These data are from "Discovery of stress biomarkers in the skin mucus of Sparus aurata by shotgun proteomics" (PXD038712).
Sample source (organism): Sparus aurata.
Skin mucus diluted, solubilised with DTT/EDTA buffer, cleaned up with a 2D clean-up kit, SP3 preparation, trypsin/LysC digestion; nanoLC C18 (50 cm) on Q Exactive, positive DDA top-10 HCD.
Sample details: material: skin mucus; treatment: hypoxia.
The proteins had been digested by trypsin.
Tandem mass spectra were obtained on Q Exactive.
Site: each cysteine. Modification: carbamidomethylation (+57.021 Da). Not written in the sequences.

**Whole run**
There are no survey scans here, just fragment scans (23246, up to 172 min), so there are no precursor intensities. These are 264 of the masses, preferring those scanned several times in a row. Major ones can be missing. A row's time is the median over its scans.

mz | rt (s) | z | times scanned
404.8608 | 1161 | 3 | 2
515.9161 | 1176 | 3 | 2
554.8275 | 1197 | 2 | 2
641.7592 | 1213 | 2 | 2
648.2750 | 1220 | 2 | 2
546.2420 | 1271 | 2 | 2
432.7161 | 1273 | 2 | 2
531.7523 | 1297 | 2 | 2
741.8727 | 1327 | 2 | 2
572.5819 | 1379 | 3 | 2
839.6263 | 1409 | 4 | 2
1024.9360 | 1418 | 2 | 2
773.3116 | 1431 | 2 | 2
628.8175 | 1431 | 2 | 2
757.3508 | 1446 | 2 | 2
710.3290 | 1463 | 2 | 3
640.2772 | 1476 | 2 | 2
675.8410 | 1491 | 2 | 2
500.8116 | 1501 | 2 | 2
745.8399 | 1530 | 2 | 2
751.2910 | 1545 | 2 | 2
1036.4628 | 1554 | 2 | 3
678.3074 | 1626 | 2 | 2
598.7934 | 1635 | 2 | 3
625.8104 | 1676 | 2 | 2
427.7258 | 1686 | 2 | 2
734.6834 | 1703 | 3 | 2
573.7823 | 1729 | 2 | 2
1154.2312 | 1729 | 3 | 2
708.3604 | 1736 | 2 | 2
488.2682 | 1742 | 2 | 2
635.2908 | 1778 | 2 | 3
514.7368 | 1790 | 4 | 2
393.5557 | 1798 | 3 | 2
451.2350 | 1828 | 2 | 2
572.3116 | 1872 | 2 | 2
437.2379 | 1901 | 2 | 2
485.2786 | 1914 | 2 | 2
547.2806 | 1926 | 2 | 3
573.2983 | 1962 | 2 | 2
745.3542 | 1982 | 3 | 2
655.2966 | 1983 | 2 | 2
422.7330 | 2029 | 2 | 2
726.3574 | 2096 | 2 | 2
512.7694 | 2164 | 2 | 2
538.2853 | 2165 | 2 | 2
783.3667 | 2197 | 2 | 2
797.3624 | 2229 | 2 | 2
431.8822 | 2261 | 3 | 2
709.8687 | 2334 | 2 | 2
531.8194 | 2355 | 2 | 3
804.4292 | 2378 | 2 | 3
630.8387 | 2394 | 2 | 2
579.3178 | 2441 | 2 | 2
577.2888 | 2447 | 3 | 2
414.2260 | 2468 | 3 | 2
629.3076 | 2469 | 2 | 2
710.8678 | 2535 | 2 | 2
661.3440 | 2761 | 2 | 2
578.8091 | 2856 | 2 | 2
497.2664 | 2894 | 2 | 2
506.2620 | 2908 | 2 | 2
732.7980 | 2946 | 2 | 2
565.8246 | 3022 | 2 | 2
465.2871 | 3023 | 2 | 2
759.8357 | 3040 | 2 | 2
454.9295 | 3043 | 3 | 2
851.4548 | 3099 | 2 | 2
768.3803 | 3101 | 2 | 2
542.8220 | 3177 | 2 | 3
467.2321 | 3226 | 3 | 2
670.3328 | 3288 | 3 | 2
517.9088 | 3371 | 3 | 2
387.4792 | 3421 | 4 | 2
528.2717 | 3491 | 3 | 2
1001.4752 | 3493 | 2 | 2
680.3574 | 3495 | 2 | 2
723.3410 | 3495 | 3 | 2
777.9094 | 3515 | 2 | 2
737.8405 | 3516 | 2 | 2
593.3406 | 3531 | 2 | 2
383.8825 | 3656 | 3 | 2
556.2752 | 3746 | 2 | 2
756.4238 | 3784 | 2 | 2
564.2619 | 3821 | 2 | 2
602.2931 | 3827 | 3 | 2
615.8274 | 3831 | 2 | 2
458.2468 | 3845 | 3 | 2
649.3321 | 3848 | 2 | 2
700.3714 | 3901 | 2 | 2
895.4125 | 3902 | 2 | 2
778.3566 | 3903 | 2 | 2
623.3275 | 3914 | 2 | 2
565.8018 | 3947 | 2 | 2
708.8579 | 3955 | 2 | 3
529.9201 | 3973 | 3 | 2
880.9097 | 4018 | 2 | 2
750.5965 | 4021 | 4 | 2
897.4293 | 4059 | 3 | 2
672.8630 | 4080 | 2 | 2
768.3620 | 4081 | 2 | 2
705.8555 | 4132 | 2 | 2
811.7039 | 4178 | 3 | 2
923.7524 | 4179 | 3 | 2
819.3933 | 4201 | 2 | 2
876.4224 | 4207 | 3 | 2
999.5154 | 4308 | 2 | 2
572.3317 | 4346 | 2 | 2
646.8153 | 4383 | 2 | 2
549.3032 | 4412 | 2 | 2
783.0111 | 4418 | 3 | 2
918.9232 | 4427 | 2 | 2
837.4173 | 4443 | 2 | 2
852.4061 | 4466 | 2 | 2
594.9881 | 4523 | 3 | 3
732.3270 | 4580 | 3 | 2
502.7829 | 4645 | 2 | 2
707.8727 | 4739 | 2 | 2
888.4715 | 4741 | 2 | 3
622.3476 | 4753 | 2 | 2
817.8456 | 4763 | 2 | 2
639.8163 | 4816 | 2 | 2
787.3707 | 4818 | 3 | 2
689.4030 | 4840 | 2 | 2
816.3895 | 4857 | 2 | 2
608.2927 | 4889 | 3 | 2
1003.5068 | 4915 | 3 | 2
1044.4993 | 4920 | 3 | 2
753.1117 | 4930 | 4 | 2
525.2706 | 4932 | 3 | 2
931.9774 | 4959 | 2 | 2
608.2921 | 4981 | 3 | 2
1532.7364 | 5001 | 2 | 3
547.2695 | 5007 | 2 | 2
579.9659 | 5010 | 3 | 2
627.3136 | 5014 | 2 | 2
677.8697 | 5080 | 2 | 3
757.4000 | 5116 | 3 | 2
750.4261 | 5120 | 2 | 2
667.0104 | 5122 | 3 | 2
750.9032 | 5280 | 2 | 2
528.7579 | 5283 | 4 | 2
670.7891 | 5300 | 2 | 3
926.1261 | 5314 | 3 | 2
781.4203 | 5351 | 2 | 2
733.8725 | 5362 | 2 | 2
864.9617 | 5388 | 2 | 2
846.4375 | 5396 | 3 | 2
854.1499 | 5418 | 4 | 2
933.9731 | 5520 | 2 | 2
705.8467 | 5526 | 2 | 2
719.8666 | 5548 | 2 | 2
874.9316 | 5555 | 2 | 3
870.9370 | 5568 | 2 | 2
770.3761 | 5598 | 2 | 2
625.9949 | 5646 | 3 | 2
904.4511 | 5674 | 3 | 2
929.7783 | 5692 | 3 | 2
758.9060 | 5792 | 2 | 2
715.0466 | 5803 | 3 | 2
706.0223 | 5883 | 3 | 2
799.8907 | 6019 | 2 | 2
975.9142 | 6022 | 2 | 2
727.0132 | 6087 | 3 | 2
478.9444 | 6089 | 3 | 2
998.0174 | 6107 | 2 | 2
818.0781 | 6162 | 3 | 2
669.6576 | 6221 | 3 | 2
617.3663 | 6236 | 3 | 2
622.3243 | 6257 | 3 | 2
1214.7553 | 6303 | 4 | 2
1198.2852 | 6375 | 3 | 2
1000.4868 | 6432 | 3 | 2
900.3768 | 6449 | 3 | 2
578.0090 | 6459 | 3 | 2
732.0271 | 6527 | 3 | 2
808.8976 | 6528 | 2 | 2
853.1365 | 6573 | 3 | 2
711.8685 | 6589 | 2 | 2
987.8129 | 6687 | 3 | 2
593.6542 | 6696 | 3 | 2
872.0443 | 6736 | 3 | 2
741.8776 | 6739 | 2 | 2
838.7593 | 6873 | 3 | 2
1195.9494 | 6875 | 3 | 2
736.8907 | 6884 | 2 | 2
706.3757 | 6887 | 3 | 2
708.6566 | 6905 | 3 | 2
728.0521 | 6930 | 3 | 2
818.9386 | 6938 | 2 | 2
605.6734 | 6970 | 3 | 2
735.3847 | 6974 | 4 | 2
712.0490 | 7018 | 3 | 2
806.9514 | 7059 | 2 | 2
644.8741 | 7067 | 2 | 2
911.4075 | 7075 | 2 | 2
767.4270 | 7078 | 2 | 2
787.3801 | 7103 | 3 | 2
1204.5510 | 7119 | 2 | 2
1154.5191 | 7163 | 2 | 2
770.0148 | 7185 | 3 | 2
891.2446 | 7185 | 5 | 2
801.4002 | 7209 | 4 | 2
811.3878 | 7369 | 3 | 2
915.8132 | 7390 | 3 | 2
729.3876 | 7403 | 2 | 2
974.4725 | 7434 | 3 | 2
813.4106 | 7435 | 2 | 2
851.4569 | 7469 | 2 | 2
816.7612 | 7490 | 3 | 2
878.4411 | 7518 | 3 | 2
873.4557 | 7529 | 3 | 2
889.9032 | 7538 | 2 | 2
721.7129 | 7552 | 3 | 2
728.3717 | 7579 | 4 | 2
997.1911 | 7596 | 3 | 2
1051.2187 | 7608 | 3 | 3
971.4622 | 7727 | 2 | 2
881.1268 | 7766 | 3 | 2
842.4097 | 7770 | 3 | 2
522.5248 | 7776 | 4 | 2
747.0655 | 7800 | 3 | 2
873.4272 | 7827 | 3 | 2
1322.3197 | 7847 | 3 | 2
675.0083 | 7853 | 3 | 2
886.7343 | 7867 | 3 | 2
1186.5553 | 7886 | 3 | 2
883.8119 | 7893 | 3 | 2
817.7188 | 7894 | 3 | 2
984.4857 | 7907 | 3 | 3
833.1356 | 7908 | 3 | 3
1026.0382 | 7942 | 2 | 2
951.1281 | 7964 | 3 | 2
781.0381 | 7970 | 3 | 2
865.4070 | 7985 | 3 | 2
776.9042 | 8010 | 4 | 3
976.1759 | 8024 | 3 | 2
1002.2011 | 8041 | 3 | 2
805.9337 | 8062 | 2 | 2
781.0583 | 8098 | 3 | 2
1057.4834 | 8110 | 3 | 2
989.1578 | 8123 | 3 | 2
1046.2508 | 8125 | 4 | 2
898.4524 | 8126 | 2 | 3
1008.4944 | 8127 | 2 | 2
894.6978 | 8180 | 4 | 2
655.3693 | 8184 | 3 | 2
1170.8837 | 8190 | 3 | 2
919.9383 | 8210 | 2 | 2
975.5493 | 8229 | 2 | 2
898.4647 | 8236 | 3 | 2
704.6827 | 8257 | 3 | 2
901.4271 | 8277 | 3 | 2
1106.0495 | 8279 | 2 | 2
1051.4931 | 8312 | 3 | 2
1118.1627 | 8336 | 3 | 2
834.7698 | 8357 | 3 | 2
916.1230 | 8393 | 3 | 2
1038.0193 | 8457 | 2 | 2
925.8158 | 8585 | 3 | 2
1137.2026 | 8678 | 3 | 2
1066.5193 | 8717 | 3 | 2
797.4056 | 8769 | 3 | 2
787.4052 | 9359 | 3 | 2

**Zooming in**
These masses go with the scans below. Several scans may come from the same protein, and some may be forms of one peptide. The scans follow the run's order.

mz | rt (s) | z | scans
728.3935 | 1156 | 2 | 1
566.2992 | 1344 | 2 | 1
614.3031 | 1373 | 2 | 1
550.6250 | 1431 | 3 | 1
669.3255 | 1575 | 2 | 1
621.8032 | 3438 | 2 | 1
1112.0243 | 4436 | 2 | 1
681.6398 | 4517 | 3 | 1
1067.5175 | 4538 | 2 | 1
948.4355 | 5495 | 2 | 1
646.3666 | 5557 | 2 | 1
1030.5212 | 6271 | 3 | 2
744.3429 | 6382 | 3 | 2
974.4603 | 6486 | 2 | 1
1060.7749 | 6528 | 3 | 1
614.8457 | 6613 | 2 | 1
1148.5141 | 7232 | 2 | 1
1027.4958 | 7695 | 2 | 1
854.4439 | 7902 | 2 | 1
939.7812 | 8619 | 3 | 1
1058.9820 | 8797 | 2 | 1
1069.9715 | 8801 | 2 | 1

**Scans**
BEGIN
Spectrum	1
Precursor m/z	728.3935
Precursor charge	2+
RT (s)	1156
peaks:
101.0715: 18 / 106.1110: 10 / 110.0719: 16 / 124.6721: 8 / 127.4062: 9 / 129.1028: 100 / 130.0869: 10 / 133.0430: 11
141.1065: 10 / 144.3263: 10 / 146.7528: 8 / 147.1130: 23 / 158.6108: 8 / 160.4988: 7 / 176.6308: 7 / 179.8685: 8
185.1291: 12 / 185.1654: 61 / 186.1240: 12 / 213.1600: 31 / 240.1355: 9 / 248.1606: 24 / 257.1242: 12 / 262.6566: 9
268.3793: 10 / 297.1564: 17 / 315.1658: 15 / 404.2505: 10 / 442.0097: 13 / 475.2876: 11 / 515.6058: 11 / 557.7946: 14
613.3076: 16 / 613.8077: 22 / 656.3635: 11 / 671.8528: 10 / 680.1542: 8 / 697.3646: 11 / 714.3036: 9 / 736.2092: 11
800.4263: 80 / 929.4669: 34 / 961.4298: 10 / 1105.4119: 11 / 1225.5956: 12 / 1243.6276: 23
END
Top hit: LVEGKEPNNAGVTK (firm)
Fragment annotation: 147.1130 y1, 248.1606 y2, 404.2505 y4, 475.2876 y5, 800.4263 y8, 929.4669 y9, 557.7946 y11^2+, 1243.6276 y12, 671.8528 y13^2+, 213.1600 b2, 656.3635 b6, 129.1028 y1-H2O, 130.0869 y1-NH3, 613.3076 y12-H2O^2+, 613.8077 y12-NH3^2+, 185.1654 a2, 186.1240 int. GK, 297.1564 int. EGK-H2O, 315.1658 int. EGK

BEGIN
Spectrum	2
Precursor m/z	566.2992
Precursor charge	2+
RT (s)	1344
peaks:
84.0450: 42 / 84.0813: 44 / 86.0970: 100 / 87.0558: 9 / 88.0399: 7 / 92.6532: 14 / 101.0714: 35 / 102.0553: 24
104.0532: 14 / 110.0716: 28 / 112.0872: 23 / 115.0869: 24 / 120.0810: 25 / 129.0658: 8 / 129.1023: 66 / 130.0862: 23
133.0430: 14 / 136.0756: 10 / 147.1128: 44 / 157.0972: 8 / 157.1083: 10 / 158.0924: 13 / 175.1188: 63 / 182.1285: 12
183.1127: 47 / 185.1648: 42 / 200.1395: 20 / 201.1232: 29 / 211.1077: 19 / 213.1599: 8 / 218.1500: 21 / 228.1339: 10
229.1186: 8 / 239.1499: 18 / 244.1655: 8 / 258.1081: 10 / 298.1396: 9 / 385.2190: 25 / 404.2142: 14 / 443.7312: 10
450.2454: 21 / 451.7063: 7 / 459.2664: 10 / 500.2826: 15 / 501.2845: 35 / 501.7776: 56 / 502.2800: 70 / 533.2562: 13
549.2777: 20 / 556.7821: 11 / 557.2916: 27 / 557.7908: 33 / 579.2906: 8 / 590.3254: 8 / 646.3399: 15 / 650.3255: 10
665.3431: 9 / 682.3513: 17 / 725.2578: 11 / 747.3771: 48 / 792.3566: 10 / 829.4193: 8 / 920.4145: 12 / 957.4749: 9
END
Top hit: EVRPAEFQR (firm)
Fragment annotation: 175.1188 y1, 450.2454 y3, 579.2906 y4, 650.3255 y5, 747.3771 y6, 501.7776 y8^2+, 229.1186 b2, 385.2190 b3, 682.3513 b6, 829.4193 b7, 957.4749 b8, 157.1083 y1-H2O, 158.0924 y1-NH3, 443.7312 y7-NH3^2+, 211.1077 b2-H2O, 102.0553 a1, 201.1232 a2, 557.2916 p-H2O^2+, 557.7908 p-NH3^2+, 298.1396 int. PAE, 84.0450 immonium E-H2O, 101.0714 immonium Q, 112.0872 immonium R-NH3, 120.0810 immonium F, 502.2800 y8^2+ iso1

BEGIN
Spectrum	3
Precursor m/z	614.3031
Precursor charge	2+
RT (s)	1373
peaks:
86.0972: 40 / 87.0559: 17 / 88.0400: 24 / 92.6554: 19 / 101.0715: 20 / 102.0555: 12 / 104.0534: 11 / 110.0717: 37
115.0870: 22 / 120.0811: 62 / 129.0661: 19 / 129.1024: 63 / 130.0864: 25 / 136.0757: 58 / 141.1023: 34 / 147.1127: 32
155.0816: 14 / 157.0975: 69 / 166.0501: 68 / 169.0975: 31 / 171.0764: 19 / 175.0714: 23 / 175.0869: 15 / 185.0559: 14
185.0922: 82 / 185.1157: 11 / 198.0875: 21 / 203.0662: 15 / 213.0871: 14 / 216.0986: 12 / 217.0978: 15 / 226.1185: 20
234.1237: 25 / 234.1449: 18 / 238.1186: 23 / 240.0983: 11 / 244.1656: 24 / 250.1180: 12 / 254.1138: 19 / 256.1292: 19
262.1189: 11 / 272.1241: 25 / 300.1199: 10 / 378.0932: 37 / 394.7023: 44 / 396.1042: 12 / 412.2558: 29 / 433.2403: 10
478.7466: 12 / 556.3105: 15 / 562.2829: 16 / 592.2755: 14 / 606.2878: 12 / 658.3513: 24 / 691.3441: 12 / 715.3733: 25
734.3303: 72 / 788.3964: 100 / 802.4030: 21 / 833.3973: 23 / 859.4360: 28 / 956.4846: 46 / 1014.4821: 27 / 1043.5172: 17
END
Top hit: SPSPAPAGTMSPK (firm)
Fragment annotation: 147.1127 y1, 244.1656 y2, 691.3441 y7, 788.3964 y8, 394.7023 y8^2+, 859.4360 y9, 956.4846 y10, 478.7466 y10^2+, 1043.5172 y11, 185.0922 b2, 272.1241 b3, 129.1024 y1-H2O, 130.0864 y1-NH3, 254.1138 b3-H2O, 157.0975 a2, 226.1185 int. PAG, 238.1186 int. SPA-H2O, 256.1292 int. SPA, 104.0534 immonium M

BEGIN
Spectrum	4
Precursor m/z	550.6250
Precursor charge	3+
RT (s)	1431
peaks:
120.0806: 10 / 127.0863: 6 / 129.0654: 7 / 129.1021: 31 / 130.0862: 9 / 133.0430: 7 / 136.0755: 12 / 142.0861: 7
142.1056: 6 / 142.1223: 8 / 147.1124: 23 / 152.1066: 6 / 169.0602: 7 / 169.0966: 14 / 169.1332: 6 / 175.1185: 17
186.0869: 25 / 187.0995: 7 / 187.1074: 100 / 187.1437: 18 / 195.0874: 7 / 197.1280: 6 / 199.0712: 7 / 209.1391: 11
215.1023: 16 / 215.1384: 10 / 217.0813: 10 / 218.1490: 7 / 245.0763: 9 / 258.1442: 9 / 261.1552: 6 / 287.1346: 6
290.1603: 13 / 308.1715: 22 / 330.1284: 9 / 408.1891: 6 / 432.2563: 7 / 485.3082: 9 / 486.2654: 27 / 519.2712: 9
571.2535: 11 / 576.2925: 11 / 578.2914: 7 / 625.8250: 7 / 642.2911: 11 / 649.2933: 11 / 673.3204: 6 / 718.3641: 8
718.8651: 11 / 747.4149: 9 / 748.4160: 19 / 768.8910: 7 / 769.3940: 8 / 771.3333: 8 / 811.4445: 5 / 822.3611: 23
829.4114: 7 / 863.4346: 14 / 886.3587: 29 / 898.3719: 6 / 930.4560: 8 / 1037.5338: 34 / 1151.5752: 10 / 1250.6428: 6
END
Top hit: LTGQVNPEELHREK (firm)
Fragment annotation: 147.1124 y1, 432.2563 y3, 811.4445 y6, 1037.5338 y8, 519.2712 y8^2+, 1151.5752 y9, 576.2925 y9^2+, 1250.6428 y10, 625.8250 y10^2+, 718.3641 y12^2+, 768.8910 y13^2+, 215.1384 b2, 129.1021 y1-H2O, 130.0862 y1-NH3, 258.1442 y2-H2O, 197.1280 b2-H2O, 187.1437 a2, 287.1346 int. TGQ, 718.8651 y12^2+ iso1, 769.3940 y13^2+ iso1
Probably mixed in: DVDEAYM(ox)NK, charge 2, m/z 550.73; its peaks: 215.1023 b2, 261.1552 y2, 330.1284 b3, 408.1891 y3, 571.2535 y4, 642.2911 y5, 771.3333 y6, 886.3587 y7

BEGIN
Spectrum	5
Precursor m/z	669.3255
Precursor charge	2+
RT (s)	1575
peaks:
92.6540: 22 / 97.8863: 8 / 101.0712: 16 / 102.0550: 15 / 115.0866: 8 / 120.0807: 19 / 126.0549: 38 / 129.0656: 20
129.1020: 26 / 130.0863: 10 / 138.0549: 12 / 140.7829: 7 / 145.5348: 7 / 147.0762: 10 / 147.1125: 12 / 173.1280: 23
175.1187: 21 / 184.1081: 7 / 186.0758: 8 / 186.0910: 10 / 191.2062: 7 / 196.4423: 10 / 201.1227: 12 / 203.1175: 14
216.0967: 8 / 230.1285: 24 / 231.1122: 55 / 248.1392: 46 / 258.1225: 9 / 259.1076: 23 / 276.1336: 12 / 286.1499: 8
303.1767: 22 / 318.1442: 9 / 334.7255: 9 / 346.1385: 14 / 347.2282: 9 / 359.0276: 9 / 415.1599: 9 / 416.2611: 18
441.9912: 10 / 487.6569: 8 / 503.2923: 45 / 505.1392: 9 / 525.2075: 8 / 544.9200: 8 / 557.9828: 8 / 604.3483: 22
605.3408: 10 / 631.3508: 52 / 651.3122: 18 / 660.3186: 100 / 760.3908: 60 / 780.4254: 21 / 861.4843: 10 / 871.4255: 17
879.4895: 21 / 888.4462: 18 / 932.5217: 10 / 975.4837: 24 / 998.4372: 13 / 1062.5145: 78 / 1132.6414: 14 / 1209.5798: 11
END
Top hit: QFSSQEQSLQR (firm)
Fragment annotation: 175.1187 y1, 303.1767 y2, 416.2611 y3, 503.2923 y4, 631.3508 y5, 760.3908 y6, 888.4462 y7, 975.4837 y8, 1062.5145 y9, 1209.5798 y10, 276.1336 b2, 286.1499 y2-NH3, 871.4255 y7-NH3, 258.1225 b2-H2O, 259.1076 b2-NH3, 346.1385 b3-NH3, 101.0712 a1, 248.1392 a2, 660.3186 p-H2O^2+, 173.1280 int. SL-CO, 201.1227 int. SL, 216.0967 int. SQ, 102.0550 immonium E, 120.0807 immonium F

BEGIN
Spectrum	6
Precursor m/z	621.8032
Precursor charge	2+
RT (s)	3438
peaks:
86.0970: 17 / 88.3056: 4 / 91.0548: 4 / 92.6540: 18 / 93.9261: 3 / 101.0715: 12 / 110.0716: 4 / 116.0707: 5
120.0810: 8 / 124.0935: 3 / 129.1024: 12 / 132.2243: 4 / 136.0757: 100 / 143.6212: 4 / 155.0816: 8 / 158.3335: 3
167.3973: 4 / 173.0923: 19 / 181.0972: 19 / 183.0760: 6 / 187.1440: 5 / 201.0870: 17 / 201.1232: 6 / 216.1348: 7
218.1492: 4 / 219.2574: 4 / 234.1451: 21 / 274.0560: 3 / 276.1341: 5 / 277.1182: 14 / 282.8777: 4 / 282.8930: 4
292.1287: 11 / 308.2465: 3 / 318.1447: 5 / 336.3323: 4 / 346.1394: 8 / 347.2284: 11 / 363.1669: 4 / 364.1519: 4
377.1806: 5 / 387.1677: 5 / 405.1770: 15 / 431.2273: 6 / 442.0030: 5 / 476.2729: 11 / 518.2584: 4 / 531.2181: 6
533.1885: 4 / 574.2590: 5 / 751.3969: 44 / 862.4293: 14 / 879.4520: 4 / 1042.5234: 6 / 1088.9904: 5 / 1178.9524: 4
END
Top hit: EAYQGAFEISK (firm)
Fragment annotation: 234.1451 y2, 347.2284 y3, 476.2729 y4, 751.3969 y7, 879.4520 y8, 1042.5234 y9, 201.0870 b2, 364.1519 b3, 129.1024 y1-H2O, 216.1348 y2-H2O, 862.4293 y8-NH3, 431.2273 y8-H2O^2+, 183.0760 b2-H2O, 346.1394 b3-H2O, 531.2181 b5-H2O, 173.0923 a2, 201.1232 int. IS, 276.1341 int. GAF, 277.1182 int. FE, 292.1287 int. YQ, 363.1669 int. AYQ, 405.1770 int. GAFE, 86.0970 immonium L/I, 101.0715 immonium Q, 120.0810 immonium F, 136.0757 immonium Y

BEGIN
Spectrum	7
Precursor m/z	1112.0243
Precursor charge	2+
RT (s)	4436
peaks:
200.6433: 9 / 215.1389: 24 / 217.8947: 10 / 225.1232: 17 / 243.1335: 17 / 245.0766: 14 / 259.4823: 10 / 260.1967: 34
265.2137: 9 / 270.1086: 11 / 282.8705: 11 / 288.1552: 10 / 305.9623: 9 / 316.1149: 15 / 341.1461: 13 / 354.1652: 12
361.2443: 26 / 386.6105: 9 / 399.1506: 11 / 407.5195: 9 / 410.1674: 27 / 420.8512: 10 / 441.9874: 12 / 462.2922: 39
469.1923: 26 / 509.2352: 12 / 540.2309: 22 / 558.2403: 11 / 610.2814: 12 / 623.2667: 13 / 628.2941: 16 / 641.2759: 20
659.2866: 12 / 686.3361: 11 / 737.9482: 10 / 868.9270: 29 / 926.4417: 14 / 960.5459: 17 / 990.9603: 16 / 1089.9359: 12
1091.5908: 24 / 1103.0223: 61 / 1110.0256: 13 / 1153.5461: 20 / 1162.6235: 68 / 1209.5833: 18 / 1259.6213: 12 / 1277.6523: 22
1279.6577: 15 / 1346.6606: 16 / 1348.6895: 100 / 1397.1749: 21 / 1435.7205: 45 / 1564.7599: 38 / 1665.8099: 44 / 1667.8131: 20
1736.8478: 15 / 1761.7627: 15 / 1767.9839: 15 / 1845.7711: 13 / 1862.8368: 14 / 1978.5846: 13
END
Top hit: ELEDATESADAMNREVTTLK (firm)
Fragment annotation: 260.1967 y2, 361.2443 y3, 462.2922 y4, 960.5459 y8, 1091.5908 y9, 1162.6235 y10, 1277.6523 y11, 1348.6895 y12, 1435.7205 y13, 1564.7599 y14, 1665.8099 y15, 1736.8478 y16, 868.9270 y16^2+, 926.4417 y17^2+, 990.9603 y18^2+, 243.1335 b2, 558.2403 b5, 659.2866 b6, 1761.7627 b16, 225.1232 b2-H2O, 354.1652 b3-H2O, 469.1923 b4-H2O, 540.2309 b5-H2O, 641.2759 b6-H2O, 1845.7711 b17-NH3, 215.1389 a2, 1103.0223 p-H2O^2+, 245.0766 int. ED, 316.1149 int. EDA

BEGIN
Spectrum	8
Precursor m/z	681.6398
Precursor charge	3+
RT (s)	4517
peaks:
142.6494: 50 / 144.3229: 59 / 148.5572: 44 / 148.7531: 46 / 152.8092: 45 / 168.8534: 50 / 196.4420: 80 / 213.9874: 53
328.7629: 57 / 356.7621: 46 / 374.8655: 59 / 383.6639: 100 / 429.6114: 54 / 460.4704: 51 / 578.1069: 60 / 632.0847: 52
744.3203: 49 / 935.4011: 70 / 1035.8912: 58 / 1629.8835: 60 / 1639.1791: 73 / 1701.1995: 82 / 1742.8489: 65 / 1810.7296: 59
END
Top hit: DNRQHDLTQMAYYMEK (tentative)
Fragment annotation: 935.4011 y7, 383.6639 b6^2+

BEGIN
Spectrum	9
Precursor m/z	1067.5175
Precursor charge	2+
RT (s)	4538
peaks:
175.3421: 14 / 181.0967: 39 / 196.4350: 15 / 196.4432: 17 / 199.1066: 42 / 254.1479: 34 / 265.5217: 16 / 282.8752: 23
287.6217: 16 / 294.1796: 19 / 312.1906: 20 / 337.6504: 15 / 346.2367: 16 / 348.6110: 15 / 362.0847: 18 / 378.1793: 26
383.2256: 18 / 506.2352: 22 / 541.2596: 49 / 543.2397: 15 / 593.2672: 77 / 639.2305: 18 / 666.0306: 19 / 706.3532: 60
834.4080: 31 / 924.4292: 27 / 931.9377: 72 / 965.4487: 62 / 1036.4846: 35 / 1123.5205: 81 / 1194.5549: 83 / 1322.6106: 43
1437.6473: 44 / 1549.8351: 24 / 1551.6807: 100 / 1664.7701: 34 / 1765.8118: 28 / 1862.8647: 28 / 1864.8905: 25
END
Top hit: ATVPTINDQASAMQLSQCAK (firm)
Fragment annotation: 378.1793 y3, 506.2352 y4, 593.2672 y5, 706.3532 y6, 834.4080 y7, 965.4487 y8, 1036.4846 y9, 1123.5205 y10, 1194.5549 y11, 1322.6106 y12, 1437.6473 y13, 1551.6807 y14, 1664.7701 y15, 1765.8118 y16, 1862.8647 y17, 931.9377 y17^2+, 254.1479 b3-H2O, 181.0967 int. PT-H2O, 199.1066 int. PT, 294.1796 int. PTI-H2O, 312.1906 int. PTI, 541.2596 int. PTIND

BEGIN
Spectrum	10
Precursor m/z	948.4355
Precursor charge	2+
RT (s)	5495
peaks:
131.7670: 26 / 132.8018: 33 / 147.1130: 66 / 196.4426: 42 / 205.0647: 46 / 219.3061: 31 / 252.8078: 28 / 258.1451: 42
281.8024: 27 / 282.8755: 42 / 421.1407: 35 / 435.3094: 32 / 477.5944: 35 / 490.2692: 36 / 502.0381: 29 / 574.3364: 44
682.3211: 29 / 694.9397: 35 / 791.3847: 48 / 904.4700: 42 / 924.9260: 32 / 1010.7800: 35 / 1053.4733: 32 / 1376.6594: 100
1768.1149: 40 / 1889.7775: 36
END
Top hit: M(ox)GTDVTDQQLGCLWQK (good)
Fragment annotation: 147.1130 y1, 574.3364 y4, 791.3847 y6, 904.4700 y7, 1376.6594 y11, 205.0647 b2, 421.1407 b4, 258.1451 y2-NH3

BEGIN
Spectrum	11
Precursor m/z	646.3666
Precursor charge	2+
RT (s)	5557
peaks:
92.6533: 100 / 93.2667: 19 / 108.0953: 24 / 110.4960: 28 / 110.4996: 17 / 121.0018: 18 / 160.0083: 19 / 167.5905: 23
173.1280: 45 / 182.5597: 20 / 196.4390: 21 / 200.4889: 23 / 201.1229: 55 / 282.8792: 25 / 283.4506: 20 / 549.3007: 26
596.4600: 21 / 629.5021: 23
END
Top hit: SILSLQTPTGFK (tentative)
Fragment annotation: 549.3007 y5, 201.1229 b2, 173.1280 a2

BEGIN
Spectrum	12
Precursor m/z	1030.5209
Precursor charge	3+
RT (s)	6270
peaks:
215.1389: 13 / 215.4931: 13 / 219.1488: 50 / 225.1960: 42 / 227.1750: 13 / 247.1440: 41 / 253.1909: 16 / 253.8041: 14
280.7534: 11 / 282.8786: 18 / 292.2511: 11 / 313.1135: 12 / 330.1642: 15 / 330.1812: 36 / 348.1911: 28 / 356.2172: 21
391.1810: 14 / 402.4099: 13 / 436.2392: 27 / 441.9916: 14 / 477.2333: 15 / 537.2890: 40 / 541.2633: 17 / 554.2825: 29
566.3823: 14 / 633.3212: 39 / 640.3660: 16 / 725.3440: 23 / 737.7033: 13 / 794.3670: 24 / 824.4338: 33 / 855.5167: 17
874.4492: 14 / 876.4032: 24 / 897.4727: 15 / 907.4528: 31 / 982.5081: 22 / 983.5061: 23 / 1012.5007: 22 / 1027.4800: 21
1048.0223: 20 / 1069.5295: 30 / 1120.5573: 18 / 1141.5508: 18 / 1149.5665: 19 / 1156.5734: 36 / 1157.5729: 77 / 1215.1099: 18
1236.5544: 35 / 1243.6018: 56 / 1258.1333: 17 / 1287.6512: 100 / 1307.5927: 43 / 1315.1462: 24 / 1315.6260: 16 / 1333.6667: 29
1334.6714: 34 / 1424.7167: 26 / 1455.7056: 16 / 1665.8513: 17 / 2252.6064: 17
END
Top hit: VFTLDSLGYEAEVGAIHPGGTTAAVGGKDEK (good)
Fragment annotation: 391.1810 y3, 633.3212 y6, 874.4492 y9, 1287.6512 y14, 1157.5729 y24^2+, 1315.1462 y27^2+, 247.1440 b2, 348.1911 b3, 1424.7167 b13, 1665.8513 b16, 824.4338 y18-H2O^2+, 1120.5573 y23-NH3^2+, 330.1812 b3-H2O, 1307.5927 b12-H2O, 219.1488 a2, 330.1642 int. TLD, 477.2333 int. FTLD

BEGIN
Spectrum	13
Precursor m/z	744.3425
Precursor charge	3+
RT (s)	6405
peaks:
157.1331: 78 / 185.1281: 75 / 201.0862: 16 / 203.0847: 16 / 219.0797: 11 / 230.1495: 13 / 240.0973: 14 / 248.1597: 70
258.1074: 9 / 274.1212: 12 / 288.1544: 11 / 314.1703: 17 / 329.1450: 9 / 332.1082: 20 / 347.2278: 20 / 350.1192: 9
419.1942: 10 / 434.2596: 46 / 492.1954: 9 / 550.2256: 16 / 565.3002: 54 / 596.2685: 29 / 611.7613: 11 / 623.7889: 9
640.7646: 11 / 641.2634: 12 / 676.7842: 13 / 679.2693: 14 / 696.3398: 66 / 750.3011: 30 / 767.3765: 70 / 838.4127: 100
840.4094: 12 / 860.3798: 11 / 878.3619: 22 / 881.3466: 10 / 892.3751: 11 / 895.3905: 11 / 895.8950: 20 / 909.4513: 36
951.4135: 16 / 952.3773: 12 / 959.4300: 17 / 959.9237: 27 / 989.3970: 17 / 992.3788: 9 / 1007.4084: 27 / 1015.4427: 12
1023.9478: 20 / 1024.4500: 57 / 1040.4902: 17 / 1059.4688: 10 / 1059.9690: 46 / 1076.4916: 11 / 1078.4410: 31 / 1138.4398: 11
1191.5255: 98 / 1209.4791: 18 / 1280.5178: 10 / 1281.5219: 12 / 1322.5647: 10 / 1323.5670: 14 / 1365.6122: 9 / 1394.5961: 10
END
Top hit: LAEQAERYDDMAAAMMSVTK (firm)
Fragment annotation: 248.1597 y2, 347.2278 y3, 434.2596 y4, 565.3002 y5, 696.3398 y6, 767.3765 y7, 838.4127 y8, 909.4513 y9, 1040.4902 y10, 895.3905 y16^2+, 959.4300 y17^2+, 1023.9478 y18^2+, 1059.4688 y19^2+, 185.1281 b2, 314.1703 b3, 1076.4916 b9, 1191.5255 b10, 596.2685 b10^2+, 1322.5647 b11, 230.1495 y2-H2O, 1015.4427 y18-NH3^2+, 157.1331 a2, 201.0862 int. AE, 203.0847 int. MA, 219.0797 int. MS, 240.0973 int. EQ-H2O, 258.1074 int. EQ, 274.1212 int. MAA, 288.1544 int. SVT, 329.1450 int. AEQ, 332.1082 int. MMS-H2O, 350.1192 int. MMS, 419.1942 int. MSVT, 550.2256 int. RYDD, 895.8950 y16^2+ iso1, 959.9237 y17^2+ iso1, 1323.5670 b11 iso1

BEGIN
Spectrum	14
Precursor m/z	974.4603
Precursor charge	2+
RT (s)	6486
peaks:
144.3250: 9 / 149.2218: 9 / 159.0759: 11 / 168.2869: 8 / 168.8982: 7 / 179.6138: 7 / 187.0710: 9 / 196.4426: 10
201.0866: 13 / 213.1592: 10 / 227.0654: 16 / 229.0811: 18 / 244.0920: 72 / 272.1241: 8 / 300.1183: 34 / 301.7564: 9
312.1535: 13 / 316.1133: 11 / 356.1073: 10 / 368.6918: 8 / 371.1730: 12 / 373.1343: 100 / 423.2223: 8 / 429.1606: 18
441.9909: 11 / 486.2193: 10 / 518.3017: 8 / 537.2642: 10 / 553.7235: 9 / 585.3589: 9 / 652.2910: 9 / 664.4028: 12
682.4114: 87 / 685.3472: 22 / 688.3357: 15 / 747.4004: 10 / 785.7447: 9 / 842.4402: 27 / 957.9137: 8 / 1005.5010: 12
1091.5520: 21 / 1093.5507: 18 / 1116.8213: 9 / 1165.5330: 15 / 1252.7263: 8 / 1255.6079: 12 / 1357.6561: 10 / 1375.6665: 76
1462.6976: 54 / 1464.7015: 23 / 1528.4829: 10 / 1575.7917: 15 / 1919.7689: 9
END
Top hit: DQEISPLCYCPPEVIK (firm)
Fragment annotation: 585.3589 y5, 682.4114 y6, 842.4402 y7, 1005.5010 y8, 1165.5330 y9, 1375.6665 y11, 688.3357 y11^2+, 1462.6976 y12, 1575.7917 y13, 244.0920 b2, 373.1343 b3, 486.2193 b4, 664.4028 y6-H2O, 1357.6561 y11-H2O, 227.0654 b2-NH3, 356.1073 b3-NH3, 652.2910 b6-H2O, 213.1592 int. VI, 371.1730 int. PLC, 423.2223 int. PPEV

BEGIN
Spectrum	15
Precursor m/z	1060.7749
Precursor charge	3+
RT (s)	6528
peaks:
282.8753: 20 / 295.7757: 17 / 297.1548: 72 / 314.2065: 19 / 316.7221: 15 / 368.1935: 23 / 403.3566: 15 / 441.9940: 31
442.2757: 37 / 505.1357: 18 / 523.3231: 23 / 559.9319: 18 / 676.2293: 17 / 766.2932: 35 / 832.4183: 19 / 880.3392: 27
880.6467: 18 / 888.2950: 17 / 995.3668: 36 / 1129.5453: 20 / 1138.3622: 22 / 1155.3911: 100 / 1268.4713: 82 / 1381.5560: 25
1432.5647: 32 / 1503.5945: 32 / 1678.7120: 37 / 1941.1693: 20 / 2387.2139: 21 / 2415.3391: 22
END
Top hit: SILPDGEECEAACAPAQLICDNGCCVDR (good)
Fragment annotation: 766.2932 y6, 880.3392 y7, 995.3668 y8, 1155.3911 y9, 1268.4713 y10, 1381.5560 y11, 314.2065 b3, 1432.5647 b13, 1503.5945 b14, 1138.3622 y9-NH3, 297.1548 int. PAQ, 368.1935 int. APAQ, 523.3231 int. PAQLI

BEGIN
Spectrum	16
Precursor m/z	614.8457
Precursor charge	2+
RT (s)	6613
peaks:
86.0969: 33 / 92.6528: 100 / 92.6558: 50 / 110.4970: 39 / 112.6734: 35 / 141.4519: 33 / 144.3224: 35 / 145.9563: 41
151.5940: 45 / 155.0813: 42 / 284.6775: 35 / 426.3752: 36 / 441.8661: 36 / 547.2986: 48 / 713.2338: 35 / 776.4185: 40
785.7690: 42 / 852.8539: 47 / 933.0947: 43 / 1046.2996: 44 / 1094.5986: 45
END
Top hit: GPVPAFLPFQR (tentative)
Fragment annotation: 547.2986 y4, 155.0813 b2, 86.0969 immonium L/I

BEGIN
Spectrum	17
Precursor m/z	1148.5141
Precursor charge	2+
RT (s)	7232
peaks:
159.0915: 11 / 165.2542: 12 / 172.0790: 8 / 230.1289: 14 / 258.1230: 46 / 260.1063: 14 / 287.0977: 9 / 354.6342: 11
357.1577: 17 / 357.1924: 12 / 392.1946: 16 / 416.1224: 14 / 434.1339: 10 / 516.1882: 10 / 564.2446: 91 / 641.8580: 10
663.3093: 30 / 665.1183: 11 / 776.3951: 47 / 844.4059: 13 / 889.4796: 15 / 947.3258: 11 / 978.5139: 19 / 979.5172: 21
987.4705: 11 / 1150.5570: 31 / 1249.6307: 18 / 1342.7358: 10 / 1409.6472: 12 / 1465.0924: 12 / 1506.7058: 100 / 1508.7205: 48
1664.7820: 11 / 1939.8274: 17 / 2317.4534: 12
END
Top hit: WAVCDGTPCVCTILVGDNMK (firm)
Fragment annotation: 392.1946 y3, 564.2446 y5, 663.3093 y6, 776.3951 y7, 889.4796 y8, 1150.5570 y10, 1249.6307 y11, 1409.6472 y12, 1506.7058 y13, 1664.7820 y15, 1939.8274 y17, 258.1230 b2, 357.1924 b3, 230.1289 a2, 260.1063 int. VC, 287.0977 int. GDN, 357.1577 int. PCV, 434.1339 int. CDGT, 159.0915 immonium W

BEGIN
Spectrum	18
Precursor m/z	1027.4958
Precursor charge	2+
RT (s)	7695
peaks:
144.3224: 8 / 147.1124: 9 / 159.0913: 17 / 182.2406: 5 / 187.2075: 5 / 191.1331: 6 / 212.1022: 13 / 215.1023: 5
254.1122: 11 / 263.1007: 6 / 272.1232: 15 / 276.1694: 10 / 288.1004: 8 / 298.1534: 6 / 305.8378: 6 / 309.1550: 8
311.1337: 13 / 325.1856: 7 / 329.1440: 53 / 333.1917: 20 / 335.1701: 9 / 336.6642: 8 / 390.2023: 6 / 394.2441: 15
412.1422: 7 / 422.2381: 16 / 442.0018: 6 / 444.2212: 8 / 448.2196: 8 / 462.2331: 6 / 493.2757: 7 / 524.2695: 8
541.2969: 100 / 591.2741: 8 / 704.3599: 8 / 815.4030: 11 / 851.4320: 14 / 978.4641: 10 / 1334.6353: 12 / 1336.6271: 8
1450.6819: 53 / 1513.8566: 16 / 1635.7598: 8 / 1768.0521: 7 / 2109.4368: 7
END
Top hit: (ac)-ATGGFKPNATTDFLEEWK (firm)
Fragment annotation: 147.1124 y1, 333.1917 y2, 462.2331 y3, 591.2741 y4, 704.3599 y5, 851.4320 y6, 1450.6819 y12, 215.1023 b2, 272.1232 b3, 329.1440 b4, 815.4030 b8, 444.2212 y3-H2O, 254.1122 b3-H2O, 311.1337 b4-H2O, 212.1022 int. PN, 263.1007 int. DF, 276.1694 int. FK, 390.2023 int. FLE, 159.0913 immonium W

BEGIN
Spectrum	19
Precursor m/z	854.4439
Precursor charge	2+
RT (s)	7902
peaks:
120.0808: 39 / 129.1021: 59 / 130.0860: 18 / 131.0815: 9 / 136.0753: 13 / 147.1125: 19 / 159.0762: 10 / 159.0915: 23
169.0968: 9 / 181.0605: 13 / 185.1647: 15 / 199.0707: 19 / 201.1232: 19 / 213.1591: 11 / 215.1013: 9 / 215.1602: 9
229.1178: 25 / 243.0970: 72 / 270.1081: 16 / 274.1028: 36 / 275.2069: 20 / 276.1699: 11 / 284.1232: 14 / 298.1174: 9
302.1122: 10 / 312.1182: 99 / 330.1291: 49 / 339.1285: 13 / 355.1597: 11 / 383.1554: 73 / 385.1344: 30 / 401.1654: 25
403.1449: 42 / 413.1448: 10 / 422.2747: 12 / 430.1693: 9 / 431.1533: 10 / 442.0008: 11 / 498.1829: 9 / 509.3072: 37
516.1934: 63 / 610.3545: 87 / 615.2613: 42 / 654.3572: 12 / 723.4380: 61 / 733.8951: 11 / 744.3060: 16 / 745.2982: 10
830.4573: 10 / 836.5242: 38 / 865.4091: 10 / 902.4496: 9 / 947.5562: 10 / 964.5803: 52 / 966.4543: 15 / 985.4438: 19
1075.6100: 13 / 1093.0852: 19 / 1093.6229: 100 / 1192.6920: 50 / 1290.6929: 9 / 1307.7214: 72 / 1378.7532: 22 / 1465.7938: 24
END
Top hit: (ac)-AESADVEQLLTSFKK (firm)
Fragment annotation: 147.1125 y1, 275.2069 y2, 422.2747 y3, 509.3072 y4, 610.3545 y5, 723.4380 y6, 836.5242 y7, 964.5803 y8, 1093.6229 y9, 1192.6920 y10, 1307.7214 y11, 654.3572 y11^2+, 1378.7532 y12, 1465.7938 y13, 243.0970 b2, 330.1291 b3, 401.1654 b4, 516.1934 b5, 615.2613 b6, 744.3060 b7, 985.4438 b9, 129.1021 y1-H2O, 130.0860 y1-NH3, 947.5562 y8-NH3, 1075.6100 y9-H2O, 1290.6929 y11-NH3, 312.1182 b3-H2O, 383.1554 b4-H2O, 498.1829 b5-H2O, 215.1013 a2, 131.0815 int. SA-CO, 159.0762 int. SA, 201.1232 int. VE-CO, 229.1178 int. VE, 274.1028 int. SAD, 276.1699 int. FK, 403.1449 int. ESAD, 120.0808 immonium F

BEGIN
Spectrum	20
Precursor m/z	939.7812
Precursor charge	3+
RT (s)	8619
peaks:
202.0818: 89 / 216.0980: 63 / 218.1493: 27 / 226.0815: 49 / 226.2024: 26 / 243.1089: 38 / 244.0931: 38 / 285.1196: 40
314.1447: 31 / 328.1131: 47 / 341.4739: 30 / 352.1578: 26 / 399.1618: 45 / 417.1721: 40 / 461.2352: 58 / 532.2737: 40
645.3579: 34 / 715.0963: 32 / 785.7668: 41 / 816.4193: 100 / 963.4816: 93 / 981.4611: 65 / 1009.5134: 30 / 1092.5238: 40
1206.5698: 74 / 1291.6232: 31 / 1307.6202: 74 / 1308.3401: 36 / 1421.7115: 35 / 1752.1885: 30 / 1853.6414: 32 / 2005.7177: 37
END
Top hit: SNTNPDDLGGLANQLTNEFGNLANEAK (good)
Fragment annotation: 218.1493 y2, 461.2352 y4, 532.2737 y5, 645.3579 y6, 816.4193 y8, 963.4816 y9, 1092.5238 y10, 1206.5698 y11, 1307.6202 y12, 202.0818 b2, 417.1721 b4, 285.1196 b3-H2O, 399.1618 b4-H2O, 216.0980 int. NT, 226.0815 int. NE-H2O, 243.1089 int. NQ, 244.0931 int. NE, 314.1447 int. ANQ, 328.1131 int. PDD

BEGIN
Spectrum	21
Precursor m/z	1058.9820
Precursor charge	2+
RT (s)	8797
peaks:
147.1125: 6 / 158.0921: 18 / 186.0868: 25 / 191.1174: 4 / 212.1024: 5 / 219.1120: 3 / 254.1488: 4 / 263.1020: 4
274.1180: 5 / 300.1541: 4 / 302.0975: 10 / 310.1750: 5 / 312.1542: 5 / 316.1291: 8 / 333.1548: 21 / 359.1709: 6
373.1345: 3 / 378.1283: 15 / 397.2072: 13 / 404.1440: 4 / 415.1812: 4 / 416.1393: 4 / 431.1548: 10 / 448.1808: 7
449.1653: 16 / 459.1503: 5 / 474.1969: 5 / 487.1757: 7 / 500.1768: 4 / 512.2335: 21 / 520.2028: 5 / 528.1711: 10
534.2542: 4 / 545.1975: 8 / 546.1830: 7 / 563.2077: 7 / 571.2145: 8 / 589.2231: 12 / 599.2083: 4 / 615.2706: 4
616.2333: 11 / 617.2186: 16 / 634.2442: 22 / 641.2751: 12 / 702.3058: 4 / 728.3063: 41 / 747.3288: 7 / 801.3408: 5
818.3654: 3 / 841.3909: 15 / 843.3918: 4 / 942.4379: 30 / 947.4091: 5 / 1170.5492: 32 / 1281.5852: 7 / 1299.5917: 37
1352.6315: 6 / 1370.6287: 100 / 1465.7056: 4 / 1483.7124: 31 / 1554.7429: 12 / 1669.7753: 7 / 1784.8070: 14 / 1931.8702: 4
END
Top hit: NAFDDAIAELDTLSEDSYK (firm)
Fragment annotation: 147.1125 y1, 310.1750 y2, 397.2072 y3, 512.2335 y4, 641.2751 y5, 728.3063 y6, 841.3909 y7, 942.4379 y8, 1170.5492 y10, 1299.5917 y11, 1370.6287 y12, 1483.7124 y13, 1554.7429 y14, 1669.7753 y15, 1784.8070 y16, 1931.8702 y17, 186.0868 b2, 333.1548 b3, 448.1808 b4, 563.2077 b5, 634.2442 b6, 747.3288 b7, 818.3654 b8, 947.4091 b9, 1281.5852 y11-H2O, 1465.7056 y13-H2O, 316.1291 b3-NH3, 431.1548 b4-NH3, 545.1975 b5-H2O, 546.1830 b5-NH3, 616.2333 b6-H2O, 617.2186 b6-NH3, 801.3408 b8-NH3, 158.0921 a2, 191.1174 int. AF-CO, 219.1120 int. AF, 263.1020 int. FD, 300.1541 int. DAI, 302.0975 int. DDA, 378.1283 int. FDD, 415.1812 int. DDAI, 449.1653 int. AFDD

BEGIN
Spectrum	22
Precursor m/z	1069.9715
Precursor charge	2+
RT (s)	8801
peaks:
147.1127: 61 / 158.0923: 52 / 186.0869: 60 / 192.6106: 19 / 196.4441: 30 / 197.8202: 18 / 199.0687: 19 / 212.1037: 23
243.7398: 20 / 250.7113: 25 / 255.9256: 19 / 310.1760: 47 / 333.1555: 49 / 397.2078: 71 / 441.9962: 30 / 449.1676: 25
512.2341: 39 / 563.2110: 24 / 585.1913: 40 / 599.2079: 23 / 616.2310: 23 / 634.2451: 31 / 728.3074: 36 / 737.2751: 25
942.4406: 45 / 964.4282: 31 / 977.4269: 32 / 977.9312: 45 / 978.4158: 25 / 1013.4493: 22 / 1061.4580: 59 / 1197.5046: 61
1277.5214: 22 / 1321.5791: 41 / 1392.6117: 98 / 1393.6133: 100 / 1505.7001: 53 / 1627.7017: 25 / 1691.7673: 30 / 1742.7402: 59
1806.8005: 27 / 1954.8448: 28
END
Against scan 21, this peptide measures about 21.98 Da heavier. The peaks in common include that scan's b5, b6, y1, y2, y3, y4, y6 and y8. Shifted by that mass: scan 21's y11 to 1321.5791, y12 to 1392.6117, y13 to 1505.7001, y15 to 1691.7673, y16 to 1806.8005.
Top hit: NAFDDAIAELDTLSEDSYK, carrying a sodium ion in place of a proton (+21.982 Da) at an undetermined site (good)
Fragment annotation: 147.1127 y1, 310.1760 y2, 397.2078 y3, 512.2341 y4, 728.3074 y6, 942.4406 y8, 1321.5791 y11, 1392.6117 y12, 1505.7001 y13, 1691.7673 y15, 1806.8005 y16, 977.4269 y17^2+, 186.0869 b2, 333.1555 b3, 563.2110 b5, 634.2451 b6, 1197.5046 b11, 1627.7017 b15, 1742.7402 b16, 616.2310 b6-H2O, 1393.6133 b13-H2O, 158.0923 a2, 1061.4580 p-NH3^2+, 449.1676 int. AFDD, 977.9312 y17^2+ iso1

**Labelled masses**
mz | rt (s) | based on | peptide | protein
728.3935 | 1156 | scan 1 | LVEGKEPNNAGVTK | TPPP3
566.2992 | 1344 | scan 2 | EVRPAEFQR | RGN
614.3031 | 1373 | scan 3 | SPSPAPAGTMSPK | HIP1R
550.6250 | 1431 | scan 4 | LTGQVNPEELHREK | blvra
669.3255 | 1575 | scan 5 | QFSSQEQSLQR | Complement component 5 (A0A671TKG8)
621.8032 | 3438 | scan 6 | EAYQGAFEISK | Tyrosine 3-monooxygenase/tryptophan 5-monooxygenase activation protein, beta polypeptide like (A0A671V5M6)
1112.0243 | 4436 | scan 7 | ELEDATESADAMNREVTTLK | MYH9
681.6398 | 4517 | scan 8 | DNRQHDLTQMAYYMEK (uncertain) | EPCAM, if the peptide is right
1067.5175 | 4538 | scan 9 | ATVPTINDQASAMQLSQCAK | TLN1
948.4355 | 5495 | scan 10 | M(ox)GTDVTDQQLGCLWQK | WDR1
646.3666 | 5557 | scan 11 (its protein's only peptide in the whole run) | SILSLQTPTGFK (uncertain) | NAT1, if the peptide is right (rests on one peptide)
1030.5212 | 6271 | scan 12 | VFTLDSLGYEAEVGAIHPGGTTAAVGGKDEK | WDR1
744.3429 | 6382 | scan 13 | LAEQAERYDDMAAAMMSVTK | Tyrosine 3-monooxygenase/tryptophan 5-monooxygenase activation protein, beta polypeptide like (A0A671V5M6)
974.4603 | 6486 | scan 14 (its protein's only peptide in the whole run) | DQEISPLCYCPPEVIK | MLKL (rests on one peptide)
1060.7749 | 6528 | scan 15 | SILPDGEECEAACAPAQLICDNGCCVDR | Serine peptidase inhibitor, Kunitz type 1 b (A0A671TUN6)
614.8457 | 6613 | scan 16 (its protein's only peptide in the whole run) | GPVPAFLPFQR (uncertain) | NELFE, if the peptide is right (rests on one peptide)
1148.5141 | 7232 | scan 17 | WAVCDGTPCVCTILVGDNMK | EPCAM
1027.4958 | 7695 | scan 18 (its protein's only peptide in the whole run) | (ac)-ATGGFKPNATTDFLEEWK | PAWR (rests on one peptide)
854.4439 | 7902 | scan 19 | (ac)-AESADVEQLLTSFKK | TPPP3
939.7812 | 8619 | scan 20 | SNTNPDDLGGLANQLTNEFGNLANEAK | TLN1
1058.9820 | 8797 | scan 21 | NAFDDAIAELDTLSEDSYK | Tyrosine 3-monooxygenase/tryptophan 5-monooxygenase activation protein, beta polypeptide like (A0A671V5M6)
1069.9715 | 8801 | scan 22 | NAFDDAIAELDTLSEDSYK + a sodium ion in place of a proton (+21.982 Da) (site open) | Tyrosine 3-monooxygenase/tryptophan 5-monooxygenase activation protein, beta polypeptide like (A0A671V5M6)

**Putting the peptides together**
- Scans 1 and 19: 2 peptides of Tubulin polymerization-promoting protein family member 3 (TPPP3, A0A671UNR2). These scans cover residues 2-16 and 102-115 of its 178 residues.
- Scans 6, 13, 21 and 22: 3 peptides of Tyrosine 3-monooxygenase/tryptophan 5-monooxygenase activation protein, beta polypeptide like (LOC115567184, A0A671V5M6). These scans cover residues 15-34, 151-161 and 198-216 of its 248 residues.
- Scans 9 and 20: 2 peptides of Talin 1 (TLN1, A0A671YKR0). These scans cover residues 1012-1031 and 1877-1903 of its 2545 residues.
- Scans 10 and 12: 2 peptides of WD repeat domain 1 (WDR1, A0A671UFW9). These scans cover residues 273-288 and 438-468 of its 602 residues.